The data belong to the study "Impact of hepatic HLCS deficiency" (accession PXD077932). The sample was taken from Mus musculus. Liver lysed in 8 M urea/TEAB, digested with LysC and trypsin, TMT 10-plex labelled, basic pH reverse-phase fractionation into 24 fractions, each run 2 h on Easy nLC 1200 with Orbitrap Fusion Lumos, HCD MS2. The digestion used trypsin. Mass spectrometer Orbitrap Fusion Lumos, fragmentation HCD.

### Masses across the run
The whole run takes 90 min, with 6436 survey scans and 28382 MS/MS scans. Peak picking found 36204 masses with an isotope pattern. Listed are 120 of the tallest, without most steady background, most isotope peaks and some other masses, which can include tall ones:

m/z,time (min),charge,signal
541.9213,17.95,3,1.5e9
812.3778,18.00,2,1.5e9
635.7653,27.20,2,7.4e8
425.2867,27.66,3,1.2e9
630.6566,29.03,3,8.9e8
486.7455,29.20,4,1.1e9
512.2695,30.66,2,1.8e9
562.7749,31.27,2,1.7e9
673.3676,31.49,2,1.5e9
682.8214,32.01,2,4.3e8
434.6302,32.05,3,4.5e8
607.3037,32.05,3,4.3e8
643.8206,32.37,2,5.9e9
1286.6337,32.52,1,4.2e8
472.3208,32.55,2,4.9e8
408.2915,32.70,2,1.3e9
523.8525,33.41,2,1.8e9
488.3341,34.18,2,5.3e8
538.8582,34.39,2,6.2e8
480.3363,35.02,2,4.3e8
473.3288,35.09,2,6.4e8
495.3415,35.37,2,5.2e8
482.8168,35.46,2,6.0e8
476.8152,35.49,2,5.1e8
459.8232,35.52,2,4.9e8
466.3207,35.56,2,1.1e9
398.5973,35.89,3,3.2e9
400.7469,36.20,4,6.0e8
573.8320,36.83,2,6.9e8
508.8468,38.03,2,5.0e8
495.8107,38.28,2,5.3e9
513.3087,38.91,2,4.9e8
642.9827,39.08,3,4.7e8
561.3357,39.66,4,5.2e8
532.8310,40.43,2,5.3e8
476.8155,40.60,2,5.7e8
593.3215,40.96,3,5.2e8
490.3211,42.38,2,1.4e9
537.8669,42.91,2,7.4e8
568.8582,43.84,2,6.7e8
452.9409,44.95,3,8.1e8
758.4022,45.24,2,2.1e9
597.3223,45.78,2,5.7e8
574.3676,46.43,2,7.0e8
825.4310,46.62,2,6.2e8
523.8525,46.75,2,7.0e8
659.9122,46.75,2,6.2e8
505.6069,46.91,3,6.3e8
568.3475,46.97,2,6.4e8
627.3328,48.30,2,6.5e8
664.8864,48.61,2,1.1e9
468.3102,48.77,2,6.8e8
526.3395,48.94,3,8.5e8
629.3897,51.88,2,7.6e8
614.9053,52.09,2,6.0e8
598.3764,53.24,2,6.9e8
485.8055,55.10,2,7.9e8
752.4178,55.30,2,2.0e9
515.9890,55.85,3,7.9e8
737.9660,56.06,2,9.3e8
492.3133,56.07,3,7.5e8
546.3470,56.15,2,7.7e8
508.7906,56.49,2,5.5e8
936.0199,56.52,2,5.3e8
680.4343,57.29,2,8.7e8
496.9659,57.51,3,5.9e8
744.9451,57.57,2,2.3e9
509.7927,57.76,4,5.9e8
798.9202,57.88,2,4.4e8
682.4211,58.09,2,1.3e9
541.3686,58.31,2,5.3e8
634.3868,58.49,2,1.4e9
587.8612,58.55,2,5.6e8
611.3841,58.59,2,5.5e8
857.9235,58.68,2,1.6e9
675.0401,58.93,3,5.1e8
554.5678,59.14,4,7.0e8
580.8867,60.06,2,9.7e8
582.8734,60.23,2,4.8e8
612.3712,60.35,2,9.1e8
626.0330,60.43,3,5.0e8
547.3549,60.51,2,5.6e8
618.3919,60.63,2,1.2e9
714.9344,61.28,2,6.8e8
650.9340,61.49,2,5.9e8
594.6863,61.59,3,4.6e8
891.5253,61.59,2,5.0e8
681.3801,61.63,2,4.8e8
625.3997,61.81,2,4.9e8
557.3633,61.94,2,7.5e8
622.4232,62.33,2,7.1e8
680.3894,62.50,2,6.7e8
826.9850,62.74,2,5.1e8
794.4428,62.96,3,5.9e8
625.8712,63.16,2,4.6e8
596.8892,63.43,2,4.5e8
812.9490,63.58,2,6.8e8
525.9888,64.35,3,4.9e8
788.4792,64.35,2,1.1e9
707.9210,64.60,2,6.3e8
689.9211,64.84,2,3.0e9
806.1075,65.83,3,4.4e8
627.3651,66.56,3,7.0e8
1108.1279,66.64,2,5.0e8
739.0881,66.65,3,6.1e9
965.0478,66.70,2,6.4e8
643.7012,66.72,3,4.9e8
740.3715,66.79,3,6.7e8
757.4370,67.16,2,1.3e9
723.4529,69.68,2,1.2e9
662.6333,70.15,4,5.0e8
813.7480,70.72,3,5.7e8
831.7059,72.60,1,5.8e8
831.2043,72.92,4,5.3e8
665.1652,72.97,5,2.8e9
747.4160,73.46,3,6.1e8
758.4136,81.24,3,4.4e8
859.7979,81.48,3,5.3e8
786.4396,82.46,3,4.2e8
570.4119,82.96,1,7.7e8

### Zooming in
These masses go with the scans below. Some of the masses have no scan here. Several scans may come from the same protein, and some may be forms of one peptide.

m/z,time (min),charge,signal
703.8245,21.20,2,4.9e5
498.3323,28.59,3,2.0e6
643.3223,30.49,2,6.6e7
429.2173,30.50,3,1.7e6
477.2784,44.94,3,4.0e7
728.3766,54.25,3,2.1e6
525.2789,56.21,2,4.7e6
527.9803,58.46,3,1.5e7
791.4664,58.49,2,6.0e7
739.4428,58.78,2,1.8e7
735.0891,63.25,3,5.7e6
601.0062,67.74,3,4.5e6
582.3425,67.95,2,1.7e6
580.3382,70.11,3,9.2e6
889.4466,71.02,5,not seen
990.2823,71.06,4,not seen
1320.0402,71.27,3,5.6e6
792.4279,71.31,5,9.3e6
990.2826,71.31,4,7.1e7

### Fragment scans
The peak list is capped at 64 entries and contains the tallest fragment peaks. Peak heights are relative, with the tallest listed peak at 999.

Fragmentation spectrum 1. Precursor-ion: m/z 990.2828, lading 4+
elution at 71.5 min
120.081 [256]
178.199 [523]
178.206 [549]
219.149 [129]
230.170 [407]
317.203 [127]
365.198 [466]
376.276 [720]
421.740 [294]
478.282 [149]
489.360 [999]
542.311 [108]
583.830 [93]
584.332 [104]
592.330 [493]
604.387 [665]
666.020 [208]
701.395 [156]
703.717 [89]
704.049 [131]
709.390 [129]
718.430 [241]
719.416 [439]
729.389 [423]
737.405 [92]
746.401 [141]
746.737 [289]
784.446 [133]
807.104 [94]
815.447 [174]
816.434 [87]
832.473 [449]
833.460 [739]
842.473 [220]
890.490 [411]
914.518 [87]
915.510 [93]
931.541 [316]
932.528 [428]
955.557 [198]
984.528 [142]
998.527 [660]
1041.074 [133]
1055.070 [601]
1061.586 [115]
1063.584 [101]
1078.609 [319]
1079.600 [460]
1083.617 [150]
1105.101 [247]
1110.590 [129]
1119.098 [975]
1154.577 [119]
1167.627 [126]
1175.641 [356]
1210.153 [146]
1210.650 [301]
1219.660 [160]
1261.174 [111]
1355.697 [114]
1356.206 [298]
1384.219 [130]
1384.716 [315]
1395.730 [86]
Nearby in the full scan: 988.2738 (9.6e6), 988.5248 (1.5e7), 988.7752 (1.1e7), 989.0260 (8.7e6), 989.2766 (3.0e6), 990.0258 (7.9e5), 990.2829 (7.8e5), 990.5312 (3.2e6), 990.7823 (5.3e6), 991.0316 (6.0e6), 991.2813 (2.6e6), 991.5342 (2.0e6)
Annotation: {"376.276": "y1 +K(+229.16)", "489.360": "y2 +L", "604.387": "y3 +D", "718.430": "y4 +N", "832.473": "y5 +N", "931.541": "y6 +V", "1078.609": "y7 +F", "317.203": "b1 +(+229.16)-S", "592.330": "b3 +FQ", "729.389": "b4 +H", "365.198": "b4++", "842.473": "b5 +L", "421.740": "b5++", "955.557": "b6 +L", "478.282": "b6++", "1083.617": "b7 +Q", "542.311": "b7++", "784.446": "b11++", "890.490": "b13++ +PD", "998.527": "b15++ +SE", "666.020": "b15+++", "1055.070": "b16++ +L", "703.717": "b16+++", "1119.098": "b17++ +Q", "746.401": "b17+++", "1175.641": "b18++ +L", "1355.697": "b22++", "1384.219": "b23++ +G", "815.447": "y5-NH3", "914.518": "y6-NH3", "1061.586": "y7-NH3", "1167.627": "b8-NH3", "583.830": "b8-H2O++", "1110.590": "b17-NH3++", "1210.153": "b19-H2O++", "1210.650": "b19-NH3++", "1261.174": "b20-NH3++", "701.395": "a4", "120.081": "imm(F)", "230.170": "cleaved tag", "584.332": "b8-H2O++ isotope", "704.049": "b16+++ isotope", "746.737": "b17+++ isotope", "1356.206": "b22++ isotope", "1384.716": "b23++ isotope"}
Interpretation: (+229.16)-SFQHLLQTLNRPDSELQLSTGN(+0.98)GLFVNNDLK(+229.16)
Reliability: fairly confident, 90%
Source protein: Alpha-1-antitrypsin 1-3 (Serpina1c, Q00896) (or a close relative)

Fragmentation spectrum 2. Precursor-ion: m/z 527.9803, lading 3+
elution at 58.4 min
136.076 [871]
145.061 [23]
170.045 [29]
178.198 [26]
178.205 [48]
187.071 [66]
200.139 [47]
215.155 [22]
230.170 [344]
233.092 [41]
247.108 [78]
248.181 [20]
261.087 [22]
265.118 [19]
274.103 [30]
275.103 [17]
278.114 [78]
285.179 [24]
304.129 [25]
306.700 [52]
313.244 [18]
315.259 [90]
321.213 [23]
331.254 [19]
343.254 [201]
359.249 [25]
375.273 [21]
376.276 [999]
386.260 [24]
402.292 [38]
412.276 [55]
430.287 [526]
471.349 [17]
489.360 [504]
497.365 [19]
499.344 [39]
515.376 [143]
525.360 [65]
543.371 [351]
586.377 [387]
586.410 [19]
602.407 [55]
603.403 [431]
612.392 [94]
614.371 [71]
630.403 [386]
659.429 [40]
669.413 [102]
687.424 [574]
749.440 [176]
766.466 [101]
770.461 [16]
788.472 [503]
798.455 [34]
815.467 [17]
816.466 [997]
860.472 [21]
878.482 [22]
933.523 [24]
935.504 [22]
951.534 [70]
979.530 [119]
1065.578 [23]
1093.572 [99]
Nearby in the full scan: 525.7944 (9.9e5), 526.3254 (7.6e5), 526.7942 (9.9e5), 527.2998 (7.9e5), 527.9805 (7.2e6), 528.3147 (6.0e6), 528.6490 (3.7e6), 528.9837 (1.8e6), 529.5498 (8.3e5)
Annotation: {"376.276": "y1 +K(+229.16)", "489.360": "y2 +L", "603.403": "y3 +N", "766.466": "y4 +Y", "343.254": "b1 +(+229.16)-L", "430.287": "b2 +S", "543.371": "b3 +I", "630.403": "b4 +S", "687.424": "b5 +G", "816.466": "b6 +E", "979.530": "b7 +Y", "1093.572": "b8 +N", "359.249": "y1-NH3", "471.349": "y2-H2O", "586.377": "y3-NH3", "749.440": "y4-NH3", "878.482": "y5-NH3", "935.504": "y6-NH3", "412.276": "b2-H2O", "525.360": "b3-H2O", "612.392": "b4-H2O", "669.413": "b5-H2O", "798.455": "b6-H2O", "315.259": "a1", "402.292": "a2", "515.376": "a3", "602.407": "a4", "659.429": "a5", "788.472": "a6", "951.534": "a7", "1065.578": "a8", "145.061": "internal SG", "187.071": "internal GE", "274.103": "internal SGE", "278.114": "internal YN", "136.076": "imm(Y)", "230.170": "cleaved tag"}
Interpretation: (+229.16)-LSISGEYNLK(+229.16)
Reliability: confident, 99%
Source protein: Alpha-1-antitrypsin 1-3 (Serpina1c, Q00896) (or a close relative)

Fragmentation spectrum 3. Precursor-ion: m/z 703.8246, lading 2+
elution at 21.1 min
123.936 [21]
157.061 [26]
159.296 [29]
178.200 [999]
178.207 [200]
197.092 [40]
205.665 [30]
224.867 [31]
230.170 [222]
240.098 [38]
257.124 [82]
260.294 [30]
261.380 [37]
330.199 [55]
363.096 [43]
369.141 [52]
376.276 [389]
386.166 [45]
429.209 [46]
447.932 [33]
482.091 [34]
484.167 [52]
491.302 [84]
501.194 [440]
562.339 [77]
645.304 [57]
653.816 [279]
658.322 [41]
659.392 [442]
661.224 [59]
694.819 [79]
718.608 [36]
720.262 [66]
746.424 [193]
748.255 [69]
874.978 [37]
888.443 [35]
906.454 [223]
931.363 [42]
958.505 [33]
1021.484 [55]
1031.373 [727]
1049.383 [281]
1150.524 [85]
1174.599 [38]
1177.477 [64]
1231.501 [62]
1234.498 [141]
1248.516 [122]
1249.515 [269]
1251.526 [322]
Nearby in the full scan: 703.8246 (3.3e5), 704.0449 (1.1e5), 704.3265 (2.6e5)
Annotation: none
Interpretation: unidentified

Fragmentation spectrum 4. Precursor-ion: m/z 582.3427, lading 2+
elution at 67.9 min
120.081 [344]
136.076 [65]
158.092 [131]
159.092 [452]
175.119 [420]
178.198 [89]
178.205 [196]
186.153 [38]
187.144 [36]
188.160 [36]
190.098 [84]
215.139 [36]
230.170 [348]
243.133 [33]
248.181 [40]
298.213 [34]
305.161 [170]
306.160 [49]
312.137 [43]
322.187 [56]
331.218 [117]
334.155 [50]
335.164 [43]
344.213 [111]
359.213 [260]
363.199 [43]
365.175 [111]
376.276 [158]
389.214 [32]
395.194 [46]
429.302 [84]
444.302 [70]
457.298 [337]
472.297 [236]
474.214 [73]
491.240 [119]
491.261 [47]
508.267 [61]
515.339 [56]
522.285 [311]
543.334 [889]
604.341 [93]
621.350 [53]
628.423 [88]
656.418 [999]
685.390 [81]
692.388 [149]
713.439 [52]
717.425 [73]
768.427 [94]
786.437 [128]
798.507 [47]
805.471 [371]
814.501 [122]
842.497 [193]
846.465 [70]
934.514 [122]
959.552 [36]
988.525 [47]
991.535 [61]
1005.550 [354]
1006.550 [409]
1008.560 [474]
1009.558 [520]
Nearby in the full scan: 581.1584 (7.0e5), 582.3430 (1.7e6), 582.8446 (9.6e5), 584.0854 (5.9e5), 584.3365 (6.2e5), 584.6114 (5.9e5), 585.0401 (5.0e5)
Annotation: {"175.119": "y1 +R", "322.187": "y2 +F", "508.267": "y3 +W", "621.350": "y4 +L", "692.388": "y5 +A", "805.471": "y6 +I", "359.213": "b1 +(+229.16)-E", "472.297": "b2 +I", "543.334": "b3 +A", "656.418": "b4 +L", "842.497": "b5 +W", "158.092": "y1-NH3", "305.161": "y2-NH3", "491.240": "y3-NH3", "331.218": "a1", "444.302": "a2", "515.339": "a3", "628.423": "a4", "814.501": "a5", "298.213": "internal IAL", "306.160": "internal WF-CO", "334.155": "internal WF", "120.081": "imm(F)", "159.092": "imm(W)", "230.170": "cleaved tag"}
Interpretation: (+229.16)-EIALWFR
Reliability: confident, 99%
Source protein: Nucleoside diphosphate kinase 3 (Nme3, Q9WV85)

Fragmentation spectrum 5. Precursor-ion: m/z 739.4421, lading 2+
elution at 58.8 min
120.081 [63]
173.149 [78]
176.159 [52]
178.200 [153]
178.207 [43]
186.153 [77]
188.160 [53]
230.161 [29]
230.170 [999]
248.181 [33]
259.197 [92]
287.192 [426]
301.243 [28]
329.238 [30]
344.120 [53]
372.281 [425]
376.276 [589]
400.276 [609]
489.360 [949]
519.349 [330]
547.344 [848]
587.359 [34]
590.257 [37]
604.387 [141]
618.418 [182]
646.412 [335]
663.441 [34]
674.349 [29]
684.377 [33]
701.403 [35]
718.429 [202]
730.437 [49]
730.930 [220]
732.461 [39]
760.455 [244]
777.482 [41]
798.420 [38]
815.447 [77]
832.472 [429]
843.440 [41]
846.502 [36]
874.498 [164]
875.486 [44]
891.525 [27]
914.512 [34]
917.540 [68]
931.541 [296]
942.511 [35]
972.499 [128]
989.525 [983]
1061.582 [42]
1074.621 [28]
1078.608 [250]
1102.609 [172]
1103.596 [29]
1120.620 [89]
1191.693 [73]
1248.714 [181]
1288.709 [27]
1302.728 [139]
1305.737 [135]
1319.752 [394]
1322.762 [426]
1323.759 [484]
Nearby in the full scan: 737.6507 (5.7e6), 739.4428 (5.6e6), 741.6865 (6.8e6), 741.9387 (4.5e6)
Against scan 1, this peptide measures about 2480.23 Da lighter. Shared peaks include scan 1's y1, y2, y3, y4, y5, y6 and y7.
Annotation: {"376.276": "y1 +K(+229.16)", "489.360": "y2 +L", "604.387": "y3 +D", "718.429": "y4 +N", "832.472": "y5 +N", "931.541": "y6 +V", "1078.608": "y7 +F", "1191.693": "y8 +L", "287.192": "b1 +(+229.16)-G", "400.276": "b2 +L", "547.344": "b3 +F", "646.412": "b4 +V", "760.455": "b5 +N", "874.498": "b6 +N", "989.525": "b7 +D", "1102.609": "b8 +L", "587.359": "y3-NH3", "701.403": "y4-NH3", "815.447": "y5-NH3", "914.512": "y6-NH3", "1061.582": "y7-NH3", "972.499": "b7-NH3", "259.197": "a1", "372.281": "a2", "519.349": "a3", "618.418": "a4", "732.461": "a5", "846.502": "a6", "1074.621": "a8", "730.437": "prec-H2O++", "730.930": "prec-NH3++", "344.120": "internal NND", "120.081": "imm(F)", "230.170": "cleaved tag"}
Interpretation: (+229.16)-GLFVNNDLK(+229.16)
Reliability: confident, 99%
Source protein: Alpha-1-antitrypsin 1-3 (Serpina1c, Q00896) (or a close relative)

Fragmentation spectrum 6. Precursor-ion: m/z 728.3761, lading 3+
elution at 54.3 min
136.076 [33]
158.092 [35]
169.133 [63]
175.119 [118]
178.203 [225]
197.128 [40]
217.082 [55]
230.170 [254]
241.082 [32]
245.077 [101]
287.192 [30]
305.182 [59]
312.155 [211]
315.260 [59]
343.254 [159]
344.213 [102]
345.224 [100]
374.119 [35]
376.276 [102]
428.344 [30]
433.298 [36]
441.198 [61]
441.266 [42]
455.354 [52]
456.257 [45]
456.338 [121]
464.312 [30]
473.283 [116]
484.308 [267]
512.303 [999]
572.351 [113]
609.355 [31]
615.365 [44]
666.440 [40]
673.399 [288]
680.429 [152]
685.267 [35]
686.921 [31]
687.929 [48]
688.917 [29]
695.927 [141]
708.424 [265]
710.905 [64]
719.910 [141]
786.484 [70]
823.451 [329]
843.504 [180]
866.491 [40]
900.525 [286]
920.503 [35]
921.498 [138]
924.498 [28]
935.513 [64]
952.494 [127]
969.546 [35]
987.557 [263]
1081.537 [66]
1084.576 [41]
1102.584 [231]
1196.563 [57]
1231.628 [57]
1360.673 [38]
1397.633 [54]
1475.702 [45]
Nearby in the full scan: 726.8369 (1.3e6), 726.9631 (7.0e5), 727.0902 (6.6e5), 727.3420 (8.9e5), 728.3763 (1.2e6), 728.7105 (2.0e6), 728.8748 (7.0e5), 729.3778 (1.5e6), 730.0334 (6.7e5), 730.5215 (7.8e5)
Annotation: {"175.119": "y1 +R", "345.224": "y3 +GL", "473.283": "y4 +Q", "572.351": "y5 +V", "673.399": "y6 +T", "786.484": "y7 +L", "843.504": "y8 +G", "900.525": "y9 +G", "987.557": "y10 +S", "1102.584": "y11 +D", "1231.628": "y12 +E", "1360.673": "y13 +E", "1475.702": "y14 +D", "287.192": "b1 +(+229.16)-G", "344.213": "b2 +G", "441.266": "b3 +P", "512.303": "b4 +A", "609.355": "b5 +P", "708.424": "b6 +V", "823.451": "b7 +D", "952.494": "b8 +E", "1081.537": "b9 +E", "1196.563": "b10 +D", "1397.633": "b13 +SGG", "158.092": "y1-NH3", "456.257": "y4-NH3", "969.546": "y10-H2O", "1084.576": "y11-H2O", "484.308": "a4", "680.429": "a6", "924.498": "a8", "169.133": "internal PV-CO", "197.128": "internal PV", "217.082": "internal DE-CO", "245.077": "internal DE", "312.155": "internal PVD", "374.119": "internal DEE", "441.198": "internal PVDE", "685.267": "internal PVDEED", "230.170": "cleaved tag"}
Interpretation: (+229.16)-GGPAPVDEEDSGGLTVQGLR
Reliability: confident, 99%
Source protein: E3 ubiquitin-protein ligase ZNF598 (Znf598, Q80YR4)

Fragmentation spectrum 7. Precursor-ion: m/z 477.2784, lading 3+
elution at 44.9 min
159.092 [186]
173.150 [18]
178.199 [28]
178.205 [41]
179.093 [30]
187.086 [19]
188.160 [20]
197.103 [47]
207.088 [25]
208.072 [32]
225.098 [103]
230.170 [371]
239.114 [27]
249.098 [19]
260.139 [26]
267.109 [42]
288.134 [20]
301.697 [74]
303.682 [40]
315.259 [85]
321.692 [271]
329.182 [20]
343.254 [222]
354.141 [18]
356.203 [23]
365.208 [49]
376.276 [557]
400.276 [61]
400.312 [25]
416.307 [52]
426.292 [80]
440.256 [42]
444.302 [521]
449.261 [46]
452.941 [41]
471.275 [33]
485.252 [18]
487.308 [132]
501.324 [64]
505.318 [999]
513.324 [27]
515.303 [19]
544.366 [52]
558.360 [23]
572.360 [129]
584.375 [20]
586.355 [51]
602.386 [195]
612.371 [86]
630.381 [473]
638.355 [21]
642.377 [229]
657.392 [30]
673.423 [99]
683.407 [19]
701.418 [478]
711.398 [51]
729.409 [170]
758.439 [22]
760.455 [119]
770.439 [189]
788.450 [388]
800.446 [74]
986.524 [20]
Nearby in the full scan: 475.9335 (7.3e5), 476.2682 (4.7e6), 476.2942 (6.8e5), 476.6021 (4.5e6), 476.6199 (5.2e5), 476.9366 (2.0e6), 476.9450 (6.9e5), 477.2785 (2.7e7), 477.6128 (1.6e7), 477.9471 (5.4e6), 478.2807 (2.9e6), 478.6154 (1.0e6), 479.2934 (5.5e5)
Annotation: {"376.276": "y1 +K(+229.16)", "505.318": "y2 +E", "642.377": "y3 +H", "321.692": "y3++", "729.409": "y4 +S", "365.208": "y4++", "800.446": "y5 +A", "986.524": "y6 +W", "444.302": "b2 +(+229.16)-TL", "630.381": "b3 +W", "701.418": "b4 +A", "788.450": "b5 +S", "487.308": "y2-H2O", "711.398": "y4-H2O", "356.203": "y4-H2O++", "485.252": "y6-NH3++", "426.292": "b2-H2O", "612.371": "b3-H2O", "683.407": "b4-H2O", "770.439": "b5-H2O", "416.307": "a2", "602.386": "a3", "673.423": "a4", "760.455": "a5", "471.275": "prec-H2O+++", "197.103": "internal SH-CO", "207.088": "internal SH-H2O", "225.098": "internal SH", "239.114": "internal HE-CO", "249.098": "internal HE-H2O", "267.109": "internal HE", "354.141": "internal SHE", "159.092": "imm(W)", "230.170": "cleaved tag"}
Interpretation: (+229.16)-TLWASHEK(+229.16)
Reliability: fairly confident, 95%
Source protein: Serine hydroxymethyltransferase, cytosolic (Shmt1, P50431)

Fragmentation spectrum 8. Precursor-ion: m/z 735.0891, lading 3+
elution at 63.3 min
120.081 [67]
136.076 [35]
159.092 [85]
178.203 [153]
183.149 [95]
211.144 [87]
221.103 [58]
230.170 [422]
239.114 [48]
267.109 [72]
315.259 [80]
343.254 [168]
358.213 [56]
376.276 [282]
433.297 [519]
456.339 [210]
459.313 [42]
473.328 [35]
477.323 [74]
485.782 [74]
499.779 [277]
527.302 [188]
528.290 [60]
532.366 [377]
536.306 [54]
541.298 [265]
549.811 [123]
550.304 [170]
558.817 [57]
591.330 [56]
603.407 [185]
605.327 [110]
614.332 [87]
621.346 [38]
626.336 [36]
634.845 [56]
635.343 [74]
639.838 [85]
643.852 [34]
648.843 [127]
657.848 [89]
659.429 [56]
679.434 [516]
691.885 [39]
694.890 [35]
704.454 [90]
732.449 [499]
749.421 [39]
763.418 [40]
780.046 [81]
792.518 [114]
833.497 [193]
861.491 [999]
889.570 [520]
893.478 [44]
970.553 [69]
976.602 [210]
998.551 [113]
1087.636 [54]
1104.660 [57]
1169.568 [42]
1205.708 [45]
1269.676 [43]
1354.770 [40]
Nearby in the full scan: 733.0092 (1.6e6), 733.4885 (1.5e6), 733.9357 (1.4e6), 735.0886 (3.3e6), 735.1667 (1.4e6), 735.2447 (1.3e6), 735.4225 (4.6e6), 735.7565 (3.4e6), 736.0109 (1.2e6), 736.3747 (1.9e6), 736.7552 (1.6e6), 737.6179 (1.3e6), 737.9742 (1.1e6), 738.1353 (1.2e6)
Annotation: {"376.276": "y1 +K(+229.16)", "433.297": "y2 +G", "532.366": "y3 +V", "679.434": "y4 +F", "792.518": "y5 +I", "889.570": "y6 +P", "976.602": "y7 +S", "1104.660": "y8 +Q", "1205.708": "y9 +T", "343.254": "b1 +(+229.16)-I", "456.339": "b2 +I", "603.407": "b3 +F", "732.449": "b4 +E", "861.491": "b5 +E", "998.551": "b6 +H", "499.779": "b6++", "550.304": "b7++ +T", "614.332": "b8++ +Q", "657.848": "b9++ +S", "1087.636": "y8-NH3", "541.298": "b7-H2O++", "605.327": "b8-H2O++", "648.843": "b9-H2O++", "315.259": "a1", "704.454": "a4", "833.497": "a5", "970.553": "a6", "183.149": "internal PI-CO", "211.144": "internal PI", "221.103": "internal HT-H2O", "239.114": "internal HT", "267.109": "internal EH", "358.213": "internal PIF", "120.081": "imm(F)", "230.170": "cleaved tag"}
Interpretation: (+229.16)-IIFEEHTQSPIFVGK(+229.16)
Reliability: tentative, 50%
Not ruled out: (+229.16)-IIFEEHTQSPLFVGK(+229.16), tentative, 50%
Source protein: Alpha-1-antitrypsin 1-3 (Serpina1c, Q00896) (or a close relative)

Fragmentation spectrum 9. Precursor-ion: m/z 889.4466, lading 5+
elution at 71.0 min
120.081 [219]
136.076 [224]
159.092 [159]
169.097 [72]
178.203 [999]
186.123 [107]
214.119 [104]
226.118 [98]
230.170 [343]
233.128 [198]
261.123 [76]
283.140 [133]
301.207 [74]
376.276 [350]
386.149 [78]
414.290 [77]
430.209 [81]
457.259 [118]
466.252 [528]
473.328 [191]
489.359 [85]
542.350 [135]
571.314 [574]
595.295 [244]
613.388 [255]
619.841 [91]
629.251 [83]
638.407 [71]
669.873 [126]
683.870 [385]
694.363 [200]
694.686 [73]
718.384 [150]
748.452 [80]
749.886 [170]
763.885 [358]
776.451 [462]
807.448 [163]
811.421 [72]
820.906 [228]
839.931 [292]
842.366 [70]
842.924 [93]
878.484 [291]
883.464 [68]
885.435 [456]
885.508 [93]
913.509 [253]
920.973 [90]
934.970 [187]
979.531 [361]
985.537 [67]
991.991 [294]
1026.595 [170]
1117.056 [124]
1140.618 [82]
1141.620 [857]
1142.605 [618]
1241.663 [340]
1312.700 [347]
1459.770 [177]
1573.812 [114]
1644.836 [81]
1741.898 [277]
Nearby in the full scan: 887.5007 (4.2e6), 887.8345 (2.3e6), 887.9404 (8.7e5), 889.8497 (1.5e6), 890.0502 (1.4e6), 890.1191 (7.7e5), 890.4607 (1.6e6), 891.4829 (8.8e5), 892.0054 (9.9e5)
Annotation: {"466.252": "y4", "595.295": "y5 +E", "694.363": "y6 +V", "807.448": "y7 +L", "878.484": "y8 +A", "979.531": "y9 +T", "1142.605": "y10 +Y", "1241.663": "y11 +V", "1312.700": "y12 +A", "1459.770": "y13 +F", "1573.812": "y14 +N", "1644.836": "y15 +A", "1741.898": "y16 +P", "1117.056": "y21++", "301.207": "b1 +(+229.16)-A", "414.290": "b2 +L", "542.350": "b3 +Q", "613.388": "b4 +A", "776.451": "b5 +Y", "913.509": "b6 +H", "457.259": "b6++", "1026.595": "b7 +L", "1141.620": "b8 +D", "571.314": "b8++", "619.841": "b9++ +P", "683.870": "b10++ +Q", "763.885": "b11++ +C(+57.02)", "885.435": "b13++ +WG", "934.970": "b14++ +V", "991.991": "b15++ +N", "748.452": "a5", "885.508": "a6", "169.097": "internal PA", "186.123": "internal VN-CO", "214.119": "internal VN", "226.118": "internal PQ", "233.128": "internal PY-CO", "261.123": "internal PY", "283.140": "internal PAN", "386.149": "internal PQC(+57.02)", "430.209": "internal PANF", "629.251": "internal PQC(+57.02)WG", "120.081": "imm(F)", "136.076": "imm(Y)", "159.092": "imm(W)", "230.170": "cleaved tag"}
Interpretation: (+229.16)-ALQAYHLDPQC(+57.02)WGVNVQPYSGSPANFAVYTALVEPHGR picked at isotope +1
Reliability: confident, 99%
Source protein: Serine hydroxymethyltransferase, cytosolic (Shmt1, P50431)

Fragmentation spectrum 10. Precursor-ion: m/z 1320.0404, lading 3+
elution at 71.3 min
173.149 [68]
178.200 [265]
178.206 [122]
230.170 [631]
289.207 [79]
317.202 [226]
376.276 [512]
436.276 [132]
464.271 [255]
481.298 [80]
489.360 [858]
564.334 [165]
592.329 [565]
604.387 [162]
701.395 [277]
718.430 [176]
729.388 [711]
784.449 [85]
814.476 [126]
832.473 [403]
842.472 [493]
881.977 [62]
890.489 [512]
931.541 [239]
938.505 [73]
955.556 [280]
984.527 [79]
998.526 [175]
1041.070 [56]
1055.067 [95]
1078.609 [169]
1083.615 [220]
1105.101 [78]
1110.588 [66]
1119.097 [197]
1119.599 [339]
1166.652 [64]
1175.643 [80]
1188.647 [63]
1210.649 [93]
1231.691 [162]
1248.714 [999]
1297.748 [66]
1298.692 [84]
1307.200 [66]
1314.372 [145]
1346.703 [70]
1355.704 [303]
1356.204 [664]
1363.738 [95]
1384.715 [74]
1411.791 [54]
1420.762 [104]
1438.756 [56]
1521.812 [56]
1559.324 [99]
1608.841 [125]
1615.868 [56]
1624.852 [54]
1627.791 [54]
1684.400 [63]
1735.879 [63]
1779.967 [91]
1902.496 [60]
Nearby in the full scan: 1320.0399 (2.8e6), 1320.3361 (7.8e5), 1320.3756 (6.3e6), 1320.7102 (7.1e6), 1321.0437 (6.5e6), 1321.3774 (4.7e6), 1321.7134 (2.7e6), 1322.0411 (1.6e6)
Same neutral mass as scan 1, at another charge and at about the same time. Recurring here: that scan's b22++, y1, y2, y3, y4, y5, y6 and y7.
Annotation: {"376.276": "y1 +K(+229.16)", "489.360": "y2 +L", "604.387": "y3 +D", "718.430": "y4 +N", "832.473": "y5 +N", "931.541": "y6 +V", "1078.609": "y7 +F", "1248.714": "y9 +GL", "1363.738": "y10 +N(+0.98)", "1420.762": "y11 +G", "1521.812": "y12 +T", "1608.841": "y13 +S", "317.202": "b1 +(+229.16)-S", "464.271": "b2 +F", "592.329": "b3 +Q", "729.388": "b4 +H", "842.472": "b5 +L", "955.556": "b6 +L", "1083.615": "b7 +Q", "1297.748": "b9 +TL", "1411.791": "b10 +N", "784.449": "b11++ +R", "1779.967": "b13 +PD", "890.489": "b13++", "998.526": "b15++ +SE", "1055.067": "b16++ +L", "1119.097": "b17++ +Q", "1175.643": "b18++ +L", "1355.704": "b22++", "1231.691": "y9-NH3", "1346.703": "y10-NH3", "1166.652": "b8-H2O", "881.977": "b13-NH3++", "1110.588": "b17-NH3++", "1210.649": "b19-NH3++", "289.207": "a1", "436.276": "a2", "564.334": "a3", "701.395": "a4", "814.476": "a5", "1314.372": "prec-NH3+++", "230.170": "cleaved tag", "1119.599": "b17++ isotope", "1356.204": "b22++ isotope"}
Interpretation: (+229.16)-SFQHLLQTLNRPDSELQLSTGN(+0.98)GLFVNNDLK(+229.16)
Reliability: confident, 99%
Source protein: Alpha-1-antitrypsin 1-3 (Serpina1c, Q00896) (or a close relative)

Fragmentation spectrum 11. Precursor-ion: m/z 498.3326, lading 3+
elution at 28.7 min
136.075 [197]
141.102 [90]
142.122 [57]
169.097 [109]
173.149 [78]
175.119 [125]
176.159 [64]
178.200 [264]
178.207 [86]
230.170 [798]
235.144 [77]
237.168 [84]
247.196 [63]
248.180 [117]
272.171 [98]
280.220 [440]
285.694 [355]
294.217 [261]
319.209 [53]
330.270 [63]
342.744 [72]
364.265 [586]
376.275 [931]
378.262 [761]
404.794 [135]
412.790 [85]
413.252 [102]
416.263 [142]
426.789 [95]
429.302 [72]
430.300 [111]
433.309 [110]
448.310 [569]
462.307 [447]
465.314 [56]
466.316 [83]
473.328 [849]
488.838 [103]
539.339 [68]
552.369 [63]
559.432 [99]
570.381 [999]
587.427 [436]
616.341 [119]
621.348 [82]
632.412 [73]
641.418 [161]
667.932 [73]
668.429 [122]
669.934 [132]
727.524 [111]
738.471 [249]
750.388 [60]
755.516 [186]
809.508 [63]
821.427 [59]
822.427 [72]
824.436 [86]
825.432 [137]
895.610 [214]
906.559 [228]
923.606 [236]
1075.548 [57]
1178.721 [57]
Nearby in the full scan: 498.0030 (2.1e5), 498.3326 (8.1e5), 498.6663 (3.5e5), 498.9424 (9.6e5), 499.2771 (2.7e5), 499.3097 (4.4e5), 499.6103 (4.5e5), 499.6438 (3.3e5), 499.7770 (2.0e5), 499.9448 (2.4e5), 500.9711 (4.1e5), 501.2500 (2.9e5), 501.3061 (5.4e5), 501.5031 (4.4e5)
Annotation: {"376.275": "y1 +K(+229.16)", "473.328": "y2 +P", "237.168": "y2++", "570.381": "y3 +P", "285.694": "y3++", "641.418": "y4 +A", "738.471": "y5 +P", "809.508": "y6 +A", "906.559": "y7 +P", "587.427": "b1 +(+229.16)-K(+229.16)", "294.217": "b1++", "342.744": "b2++ +P", "755.516": "b3 +A", "378.262": "b3++", "426.789": "b4++ +P", "923.606": "b5 +A", "462.307": "b5++", "552.369": "y3-H2O", "559.432": "a1", "727.524": "a3", "895.610": "a5", "141.102": "internal PA-CO", "169.097": "internal PA", "230.170": "cleaved tag"}
Interpretation: (+229.16)-K(+229.16)PAPAPPK(+229.16)
Reliability: confident, 99%
Source protein: Rho GTPase-activating protein 17 (Arhgap17, Q3UIA2)

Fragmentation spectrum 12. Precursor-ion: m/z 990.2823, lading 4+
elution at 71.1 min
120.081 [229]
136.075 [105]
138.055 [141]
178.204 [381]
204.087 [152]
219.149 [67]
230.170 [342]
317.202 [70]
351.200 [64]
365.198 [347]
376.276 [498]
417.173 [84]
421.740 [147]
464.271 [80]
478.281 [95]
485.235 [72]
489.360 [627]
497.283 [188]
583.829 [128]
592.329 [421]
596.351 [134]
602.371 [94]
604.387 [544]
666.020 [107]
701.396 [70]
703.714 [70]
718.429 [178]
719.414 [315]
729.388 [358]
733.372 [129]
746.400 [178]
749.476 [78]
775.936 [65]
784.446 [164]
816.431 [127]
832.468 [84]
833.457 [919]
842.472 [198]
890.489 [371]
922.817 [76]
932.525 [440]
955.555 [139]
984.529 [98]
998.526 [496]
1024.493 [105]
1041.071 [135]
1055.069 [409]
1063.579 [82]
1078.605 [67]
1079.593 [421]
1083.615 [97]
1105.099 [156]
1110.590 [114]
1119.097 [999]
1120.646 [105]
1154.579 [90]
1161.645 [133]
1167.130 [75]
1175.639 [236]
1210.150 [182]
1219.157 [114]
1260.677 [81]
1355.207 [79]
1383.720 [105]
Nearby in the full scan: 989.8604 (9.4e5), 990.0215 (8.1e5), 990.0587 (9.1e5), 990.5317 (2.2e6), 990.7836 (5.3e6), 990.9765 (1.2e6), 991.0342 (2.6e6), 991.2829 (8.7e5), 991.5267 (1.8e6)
The same neutral mass as scan 10, in a different charge state and at about the same time. A modification may sit on another residue here, which would move the fragments between the two sites. The peaks in common include scan 10's b13++, b15++, b16++, b17++, b18++, y1, y2 and y3.
Annotation: {"376.276": "y1 +K(+229.16)", "489.360": "y2 +L", "604.387": "y3 +D", "719.414": "y4 +N(+0.98)", "833.457": "y5 +N", "932.525": "y6 +V", "1079.593": "y7 +F", "317.202": "b1 +(+229.16)-S", "464.271": "b2 +F", "592.329": "b3 +Q", "729.388": "b4 +H", "365.198": "b4++", "842.472": "b5 +L", "421.740": "b5++", "955.555": "b6 +L", "478.281": "b6++", "1083.615": "b7 +Q", "784.446": "b11++", "890.489": "b13++ +PD", "998.526": "b15++ +SE", "666.020": "b15+++", "1055.069": "b16++ +L", "703.714": "b16+++", "1119.097": "b17++ +Q", "746.400": "b17+++", "1175.639": "b18++ +L", "1219.157": "b19++ +S", "1355.207": "b22++ +TGN", "1383.720": "b23++ +G", "922.817": "b23+++", "816.431": "y5-NH3", "583.829": "b8-H2O++", "775.936": "b11-NH3++", "1110.590": "b17-NH3++", "1167.130": "b18-NH3++", "1210.150": "b19-H2O++", "1260.677": "b20-H2O++", "701.396": "a4", "120.081": "imm(F)", "230.170": "cleaved tag"}
Interpretation: (+229.16)-SFQHLLQTLNRPDSELQLSTGNGLFVNN(+0.98)DLK(+229.16)
Reliability: leaning, 70%
Not ruled out: (+229.16)-SFQHLLQTLNRPDSELQLSTGNGLFVN(+0.98)NDLK(+229.16), doubtful, 30%
Source protein: Alpha-1-antitrypsin 1-3 (Serpina1c, Q00896) (or a close relative)

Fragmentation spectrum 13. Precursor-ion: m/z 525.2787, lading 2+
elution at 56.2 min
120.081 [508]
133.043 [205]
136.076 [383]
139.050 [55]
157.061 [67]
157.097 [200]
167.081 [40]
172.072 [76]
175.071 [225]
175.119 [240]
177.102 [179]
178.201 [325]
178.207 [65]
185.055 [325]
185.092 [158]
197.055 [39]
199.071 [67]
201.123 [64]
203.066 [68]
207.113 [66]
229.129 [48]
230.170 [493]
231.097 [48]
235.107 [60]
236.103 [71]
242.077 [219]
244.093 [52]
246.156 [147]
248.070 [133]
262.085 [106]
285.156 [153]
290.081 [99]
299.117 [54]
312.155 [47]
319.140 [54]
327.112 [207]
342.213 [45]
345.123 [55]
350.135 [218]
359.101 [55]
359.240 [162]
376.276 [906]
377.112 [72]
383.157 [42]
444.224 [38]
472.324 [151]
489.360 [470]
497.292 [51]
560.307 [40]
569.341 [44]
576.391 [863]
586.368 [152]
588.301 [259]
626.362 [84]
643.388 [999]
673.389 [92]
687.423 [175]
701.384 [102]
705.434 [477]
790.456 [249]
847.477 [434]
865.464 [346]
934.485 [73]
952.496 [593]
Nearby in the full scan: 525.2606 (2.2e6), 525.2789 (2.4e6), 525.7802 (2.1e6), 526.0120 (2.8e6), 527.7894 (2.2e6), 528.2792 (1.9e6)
Annotation: {"376.276": "y1 +K(+229.16)", "576.391": "y3 +LS", "290.081": "b2 +C(+57.02)E", "377.112": "b3 +S", "359.101": "b3-H2O", "133.043": "a1", "262.085": "a2", "230.170": "cleaved tag"}
Interpretation: C(+57.02)ESPLSK(+229.16)
Reliability: leaning, 70%
Source protein: X-ray repair cross-complementing protein 5 (Xrcc5, P27641), if the peptide is right

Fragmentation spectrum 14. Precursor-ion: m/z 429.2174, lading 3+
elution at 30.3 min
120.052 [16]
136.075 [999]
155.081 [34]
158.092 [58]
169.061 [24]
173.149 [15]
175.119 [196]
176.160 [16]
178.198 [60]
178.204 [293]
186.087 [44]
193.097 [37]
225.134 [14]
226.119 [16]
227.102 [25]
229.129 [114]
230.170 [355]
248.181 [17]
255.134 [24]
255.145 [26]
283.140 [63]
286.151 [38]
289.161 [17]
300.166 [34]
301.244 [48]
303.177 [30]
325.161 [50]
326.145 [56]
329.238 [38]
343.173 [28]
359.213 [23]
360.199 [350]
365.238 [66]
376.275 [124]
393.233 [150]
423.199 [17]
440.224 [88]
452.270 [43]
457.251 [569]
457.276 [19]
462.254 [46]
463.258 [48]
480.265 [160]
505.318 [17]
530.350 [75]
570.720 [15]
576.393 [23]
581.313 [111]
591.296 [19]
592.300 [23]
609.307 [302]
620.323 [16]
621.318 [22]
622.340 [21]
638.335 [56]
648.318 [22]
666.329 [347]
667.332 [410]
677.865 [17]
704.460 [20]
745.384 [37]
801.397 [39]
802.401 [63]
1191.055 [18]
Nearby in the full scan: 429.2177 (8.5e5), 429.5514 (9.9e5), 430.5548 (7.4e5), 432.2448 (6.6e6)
Annotation: {"175.119": "y1 +R", "303.177": "y2 +Q", "360.199": "y3 +G", "457.251": "y4 +P", "229.129": "y4++", "393.233": "b1 +(+229.16)-Y", "480.265": "b2 +S", "609.307": "b3 +E", "666.329": "b4 +G", "158.092": "y1-NH3", "286.151": "y2-NH3", "343.173": "y3-NH3", "440.224": "y4-NH3", "462.254": "b2-H2O", "591.296": "b3-H2O", "648.318": "b4-H2O", "365.238": "a1", "452.270": "a2", "581.313": "a3", "638.335": "a4", "155.081": "internal PG", "186.087": "internal GQ", "283.140": "internal PGQ", "136.075": "imm(Y)", "230.170": "cleaved tag"}
Interpretation: (+229.16)-YSEGYPGQR
Reliability: confident, 99%
Source protein: Serine hydroxymethyltransferase, cytosolic (Shmt1, P50431)

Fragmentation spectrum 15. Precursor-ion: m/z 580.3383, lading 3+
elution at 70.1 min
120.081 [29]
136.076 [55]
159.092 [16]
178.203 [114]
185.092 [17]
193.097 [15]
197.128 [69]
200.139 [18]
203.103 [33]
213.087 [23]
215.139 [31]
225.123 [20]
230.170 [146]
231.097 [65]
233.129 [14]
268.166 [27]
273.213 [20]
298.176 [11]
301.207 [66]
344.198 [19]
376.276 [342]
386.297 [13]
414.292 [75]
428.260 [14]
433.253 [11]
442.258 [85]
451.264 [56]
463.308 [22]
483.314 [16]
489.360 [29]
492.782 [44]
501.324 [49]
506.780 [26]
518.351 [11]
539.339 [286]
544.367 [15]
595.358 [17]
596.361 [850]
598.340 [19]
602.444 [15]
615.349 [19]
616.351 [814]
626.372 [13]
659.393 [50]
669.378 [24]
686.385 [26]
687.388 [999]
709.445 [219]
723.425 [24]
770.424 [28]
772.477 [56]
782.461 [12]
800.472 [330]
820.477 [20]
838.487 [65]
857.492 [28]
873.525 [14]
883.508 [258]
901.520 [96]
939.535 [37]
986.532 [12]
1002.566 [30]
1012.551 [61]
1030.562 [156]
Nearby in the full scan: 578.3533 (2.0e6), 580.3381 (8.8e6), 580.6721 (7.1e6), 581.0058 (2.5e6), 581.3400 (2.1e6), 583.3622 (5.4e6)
Annotation: {"376.276": "y1 +K(+229.16)", "539.339": "y2 +Y", "596.361": "y3 +G", "709.445": "y4 +L", "838.487": "y5 +E", "939.535": "y6 +T", "301.207": "b1 +(+229.16)-A", "414.292": "b2 +L", "501.324": "b3 +S", "616.351": "b4 +D", "687.388": "b5 +A", "800.472": "b6 +L", "901.520": "b7 +T", "1030.562": "b8 +E", "820.477": "y5-H2O", "483.314": "b3-H2O", "598.340": "b4-H2O", "669.378": "b5-H2O", "782.461": "b6-H2O", "883.508": "b7-H2O", "1012.551": "b8-H2O", "273.213": "a1", "386.297": "a2", "659.393": "a5", "772.477": "a6", "873.525": "a7", "1002.566": "a8", "197.128": "internal LT-H2O", "203.103": "internal TE-CO", "213.087": "internal TE-H2O", "215.139": "internal LT", "231.097": "internal TE", "136.076": "imm(Y)", "230.170": "cleaved tag"}
Interpretation: (+229.16)-ALSDALTELGYK(+229.16)
Reliability: confident, 99%
Source protein: Serine hydroxymethyltransferase, cytosolic (Shmt1, P50431)

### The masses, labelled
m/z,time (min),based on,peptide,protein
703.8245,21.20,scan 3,unknown,-
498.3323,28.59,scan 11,(+229.16)-K(+229.16)PAPAPPK(+229.16),Arhgap17
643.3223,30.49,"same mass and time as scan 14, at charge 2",(+229.16)-YSEGYPGQR,Shmt1
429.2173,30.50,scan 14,(+229.16)-YSEGYPGQR,Shmt1
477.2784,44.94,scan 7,(+229.16)-TLWASHEK(+229.16),Shmt1
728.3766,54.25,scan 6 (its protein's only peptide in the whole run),(+229.16)-GGPAPVDEEDSGGLTVQGLR,Znf598 (rests on one peptide)
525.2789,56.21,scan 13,C(+57.02)ESPLSK(+229.16) (uncertain),"Xrcc5, if the peptide is right"
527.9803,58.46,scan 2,(+229.16)-LSISGEYNLK(+229.16),Serpina1c (or a close relative)
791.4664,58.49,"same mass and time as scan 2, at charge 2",(+229.16)-LSISGEYNLK(+229.16),Serpina1c (or a close relative)
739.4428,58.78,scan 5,(+229.16)-GLFVNNDLK(+229.16),Serpina1c (or a close relative)
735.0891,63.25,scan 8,(+229.16)-IIFEEHTQSPIFVGK(+229.16) (I or L uncertain),Serpina1c (or a close relative)
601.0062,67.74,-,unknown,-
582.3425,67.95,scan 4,(+229.16)-EIALWFR,Nme3
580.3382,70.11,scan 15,(+229.16)-ALSDALTELGYK(+229.16),Shmt1
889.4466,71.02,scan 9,(+229.16)-ALQAYHLDPQC(+57.02)WGVNVQPYSGSPANFAVYTALVEPHGR picked at isotope +1,Shmt1
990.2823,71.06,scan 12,(+229.16)-SFQHLLQTLNRPDSELQLSTGNGLFVNN(+0.98)DLK(+229.16) (site uncertain),Serpina1c (or a close relative)
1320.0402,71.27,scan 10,(+229.16)-SFQHLLQTLNRPDSELQLSTGN(+0.98)GLFVNNDLK(+229.16),Serpina1c (or a close relative)
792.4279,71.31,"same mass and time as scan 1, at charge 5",(+229.16)-SFQHLLQTLNRPDSELQLSTGN(+0.98)GLFVNNDLK(+229.16),Serpina1c (or a close relative)
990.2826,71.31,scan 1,(+229.16)-SFQHLLQTLNRPDSELQLSTGN(+0.98)GLFVNNDLK(+229.16),Serpina1c (or a close relative)

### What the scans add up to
- Scans 1, 2, 5, 8, 10 and 12: 4 peptides of Alpha-1-antitrypsin 1-3 (Serpina1c, Q00896). These scans cover residues 113-143, 309-318 and 392-406 of its 412 residues. Each could also come from a close relative.
- Scans 7, 9, 14 and 15: 4 peptides of Serine hydroxymethyltransferase, cytosolic (Shmt1, P50431). These scans cover residues 7-14, 67-75, 94-131 and 331-342 of its 478 residues.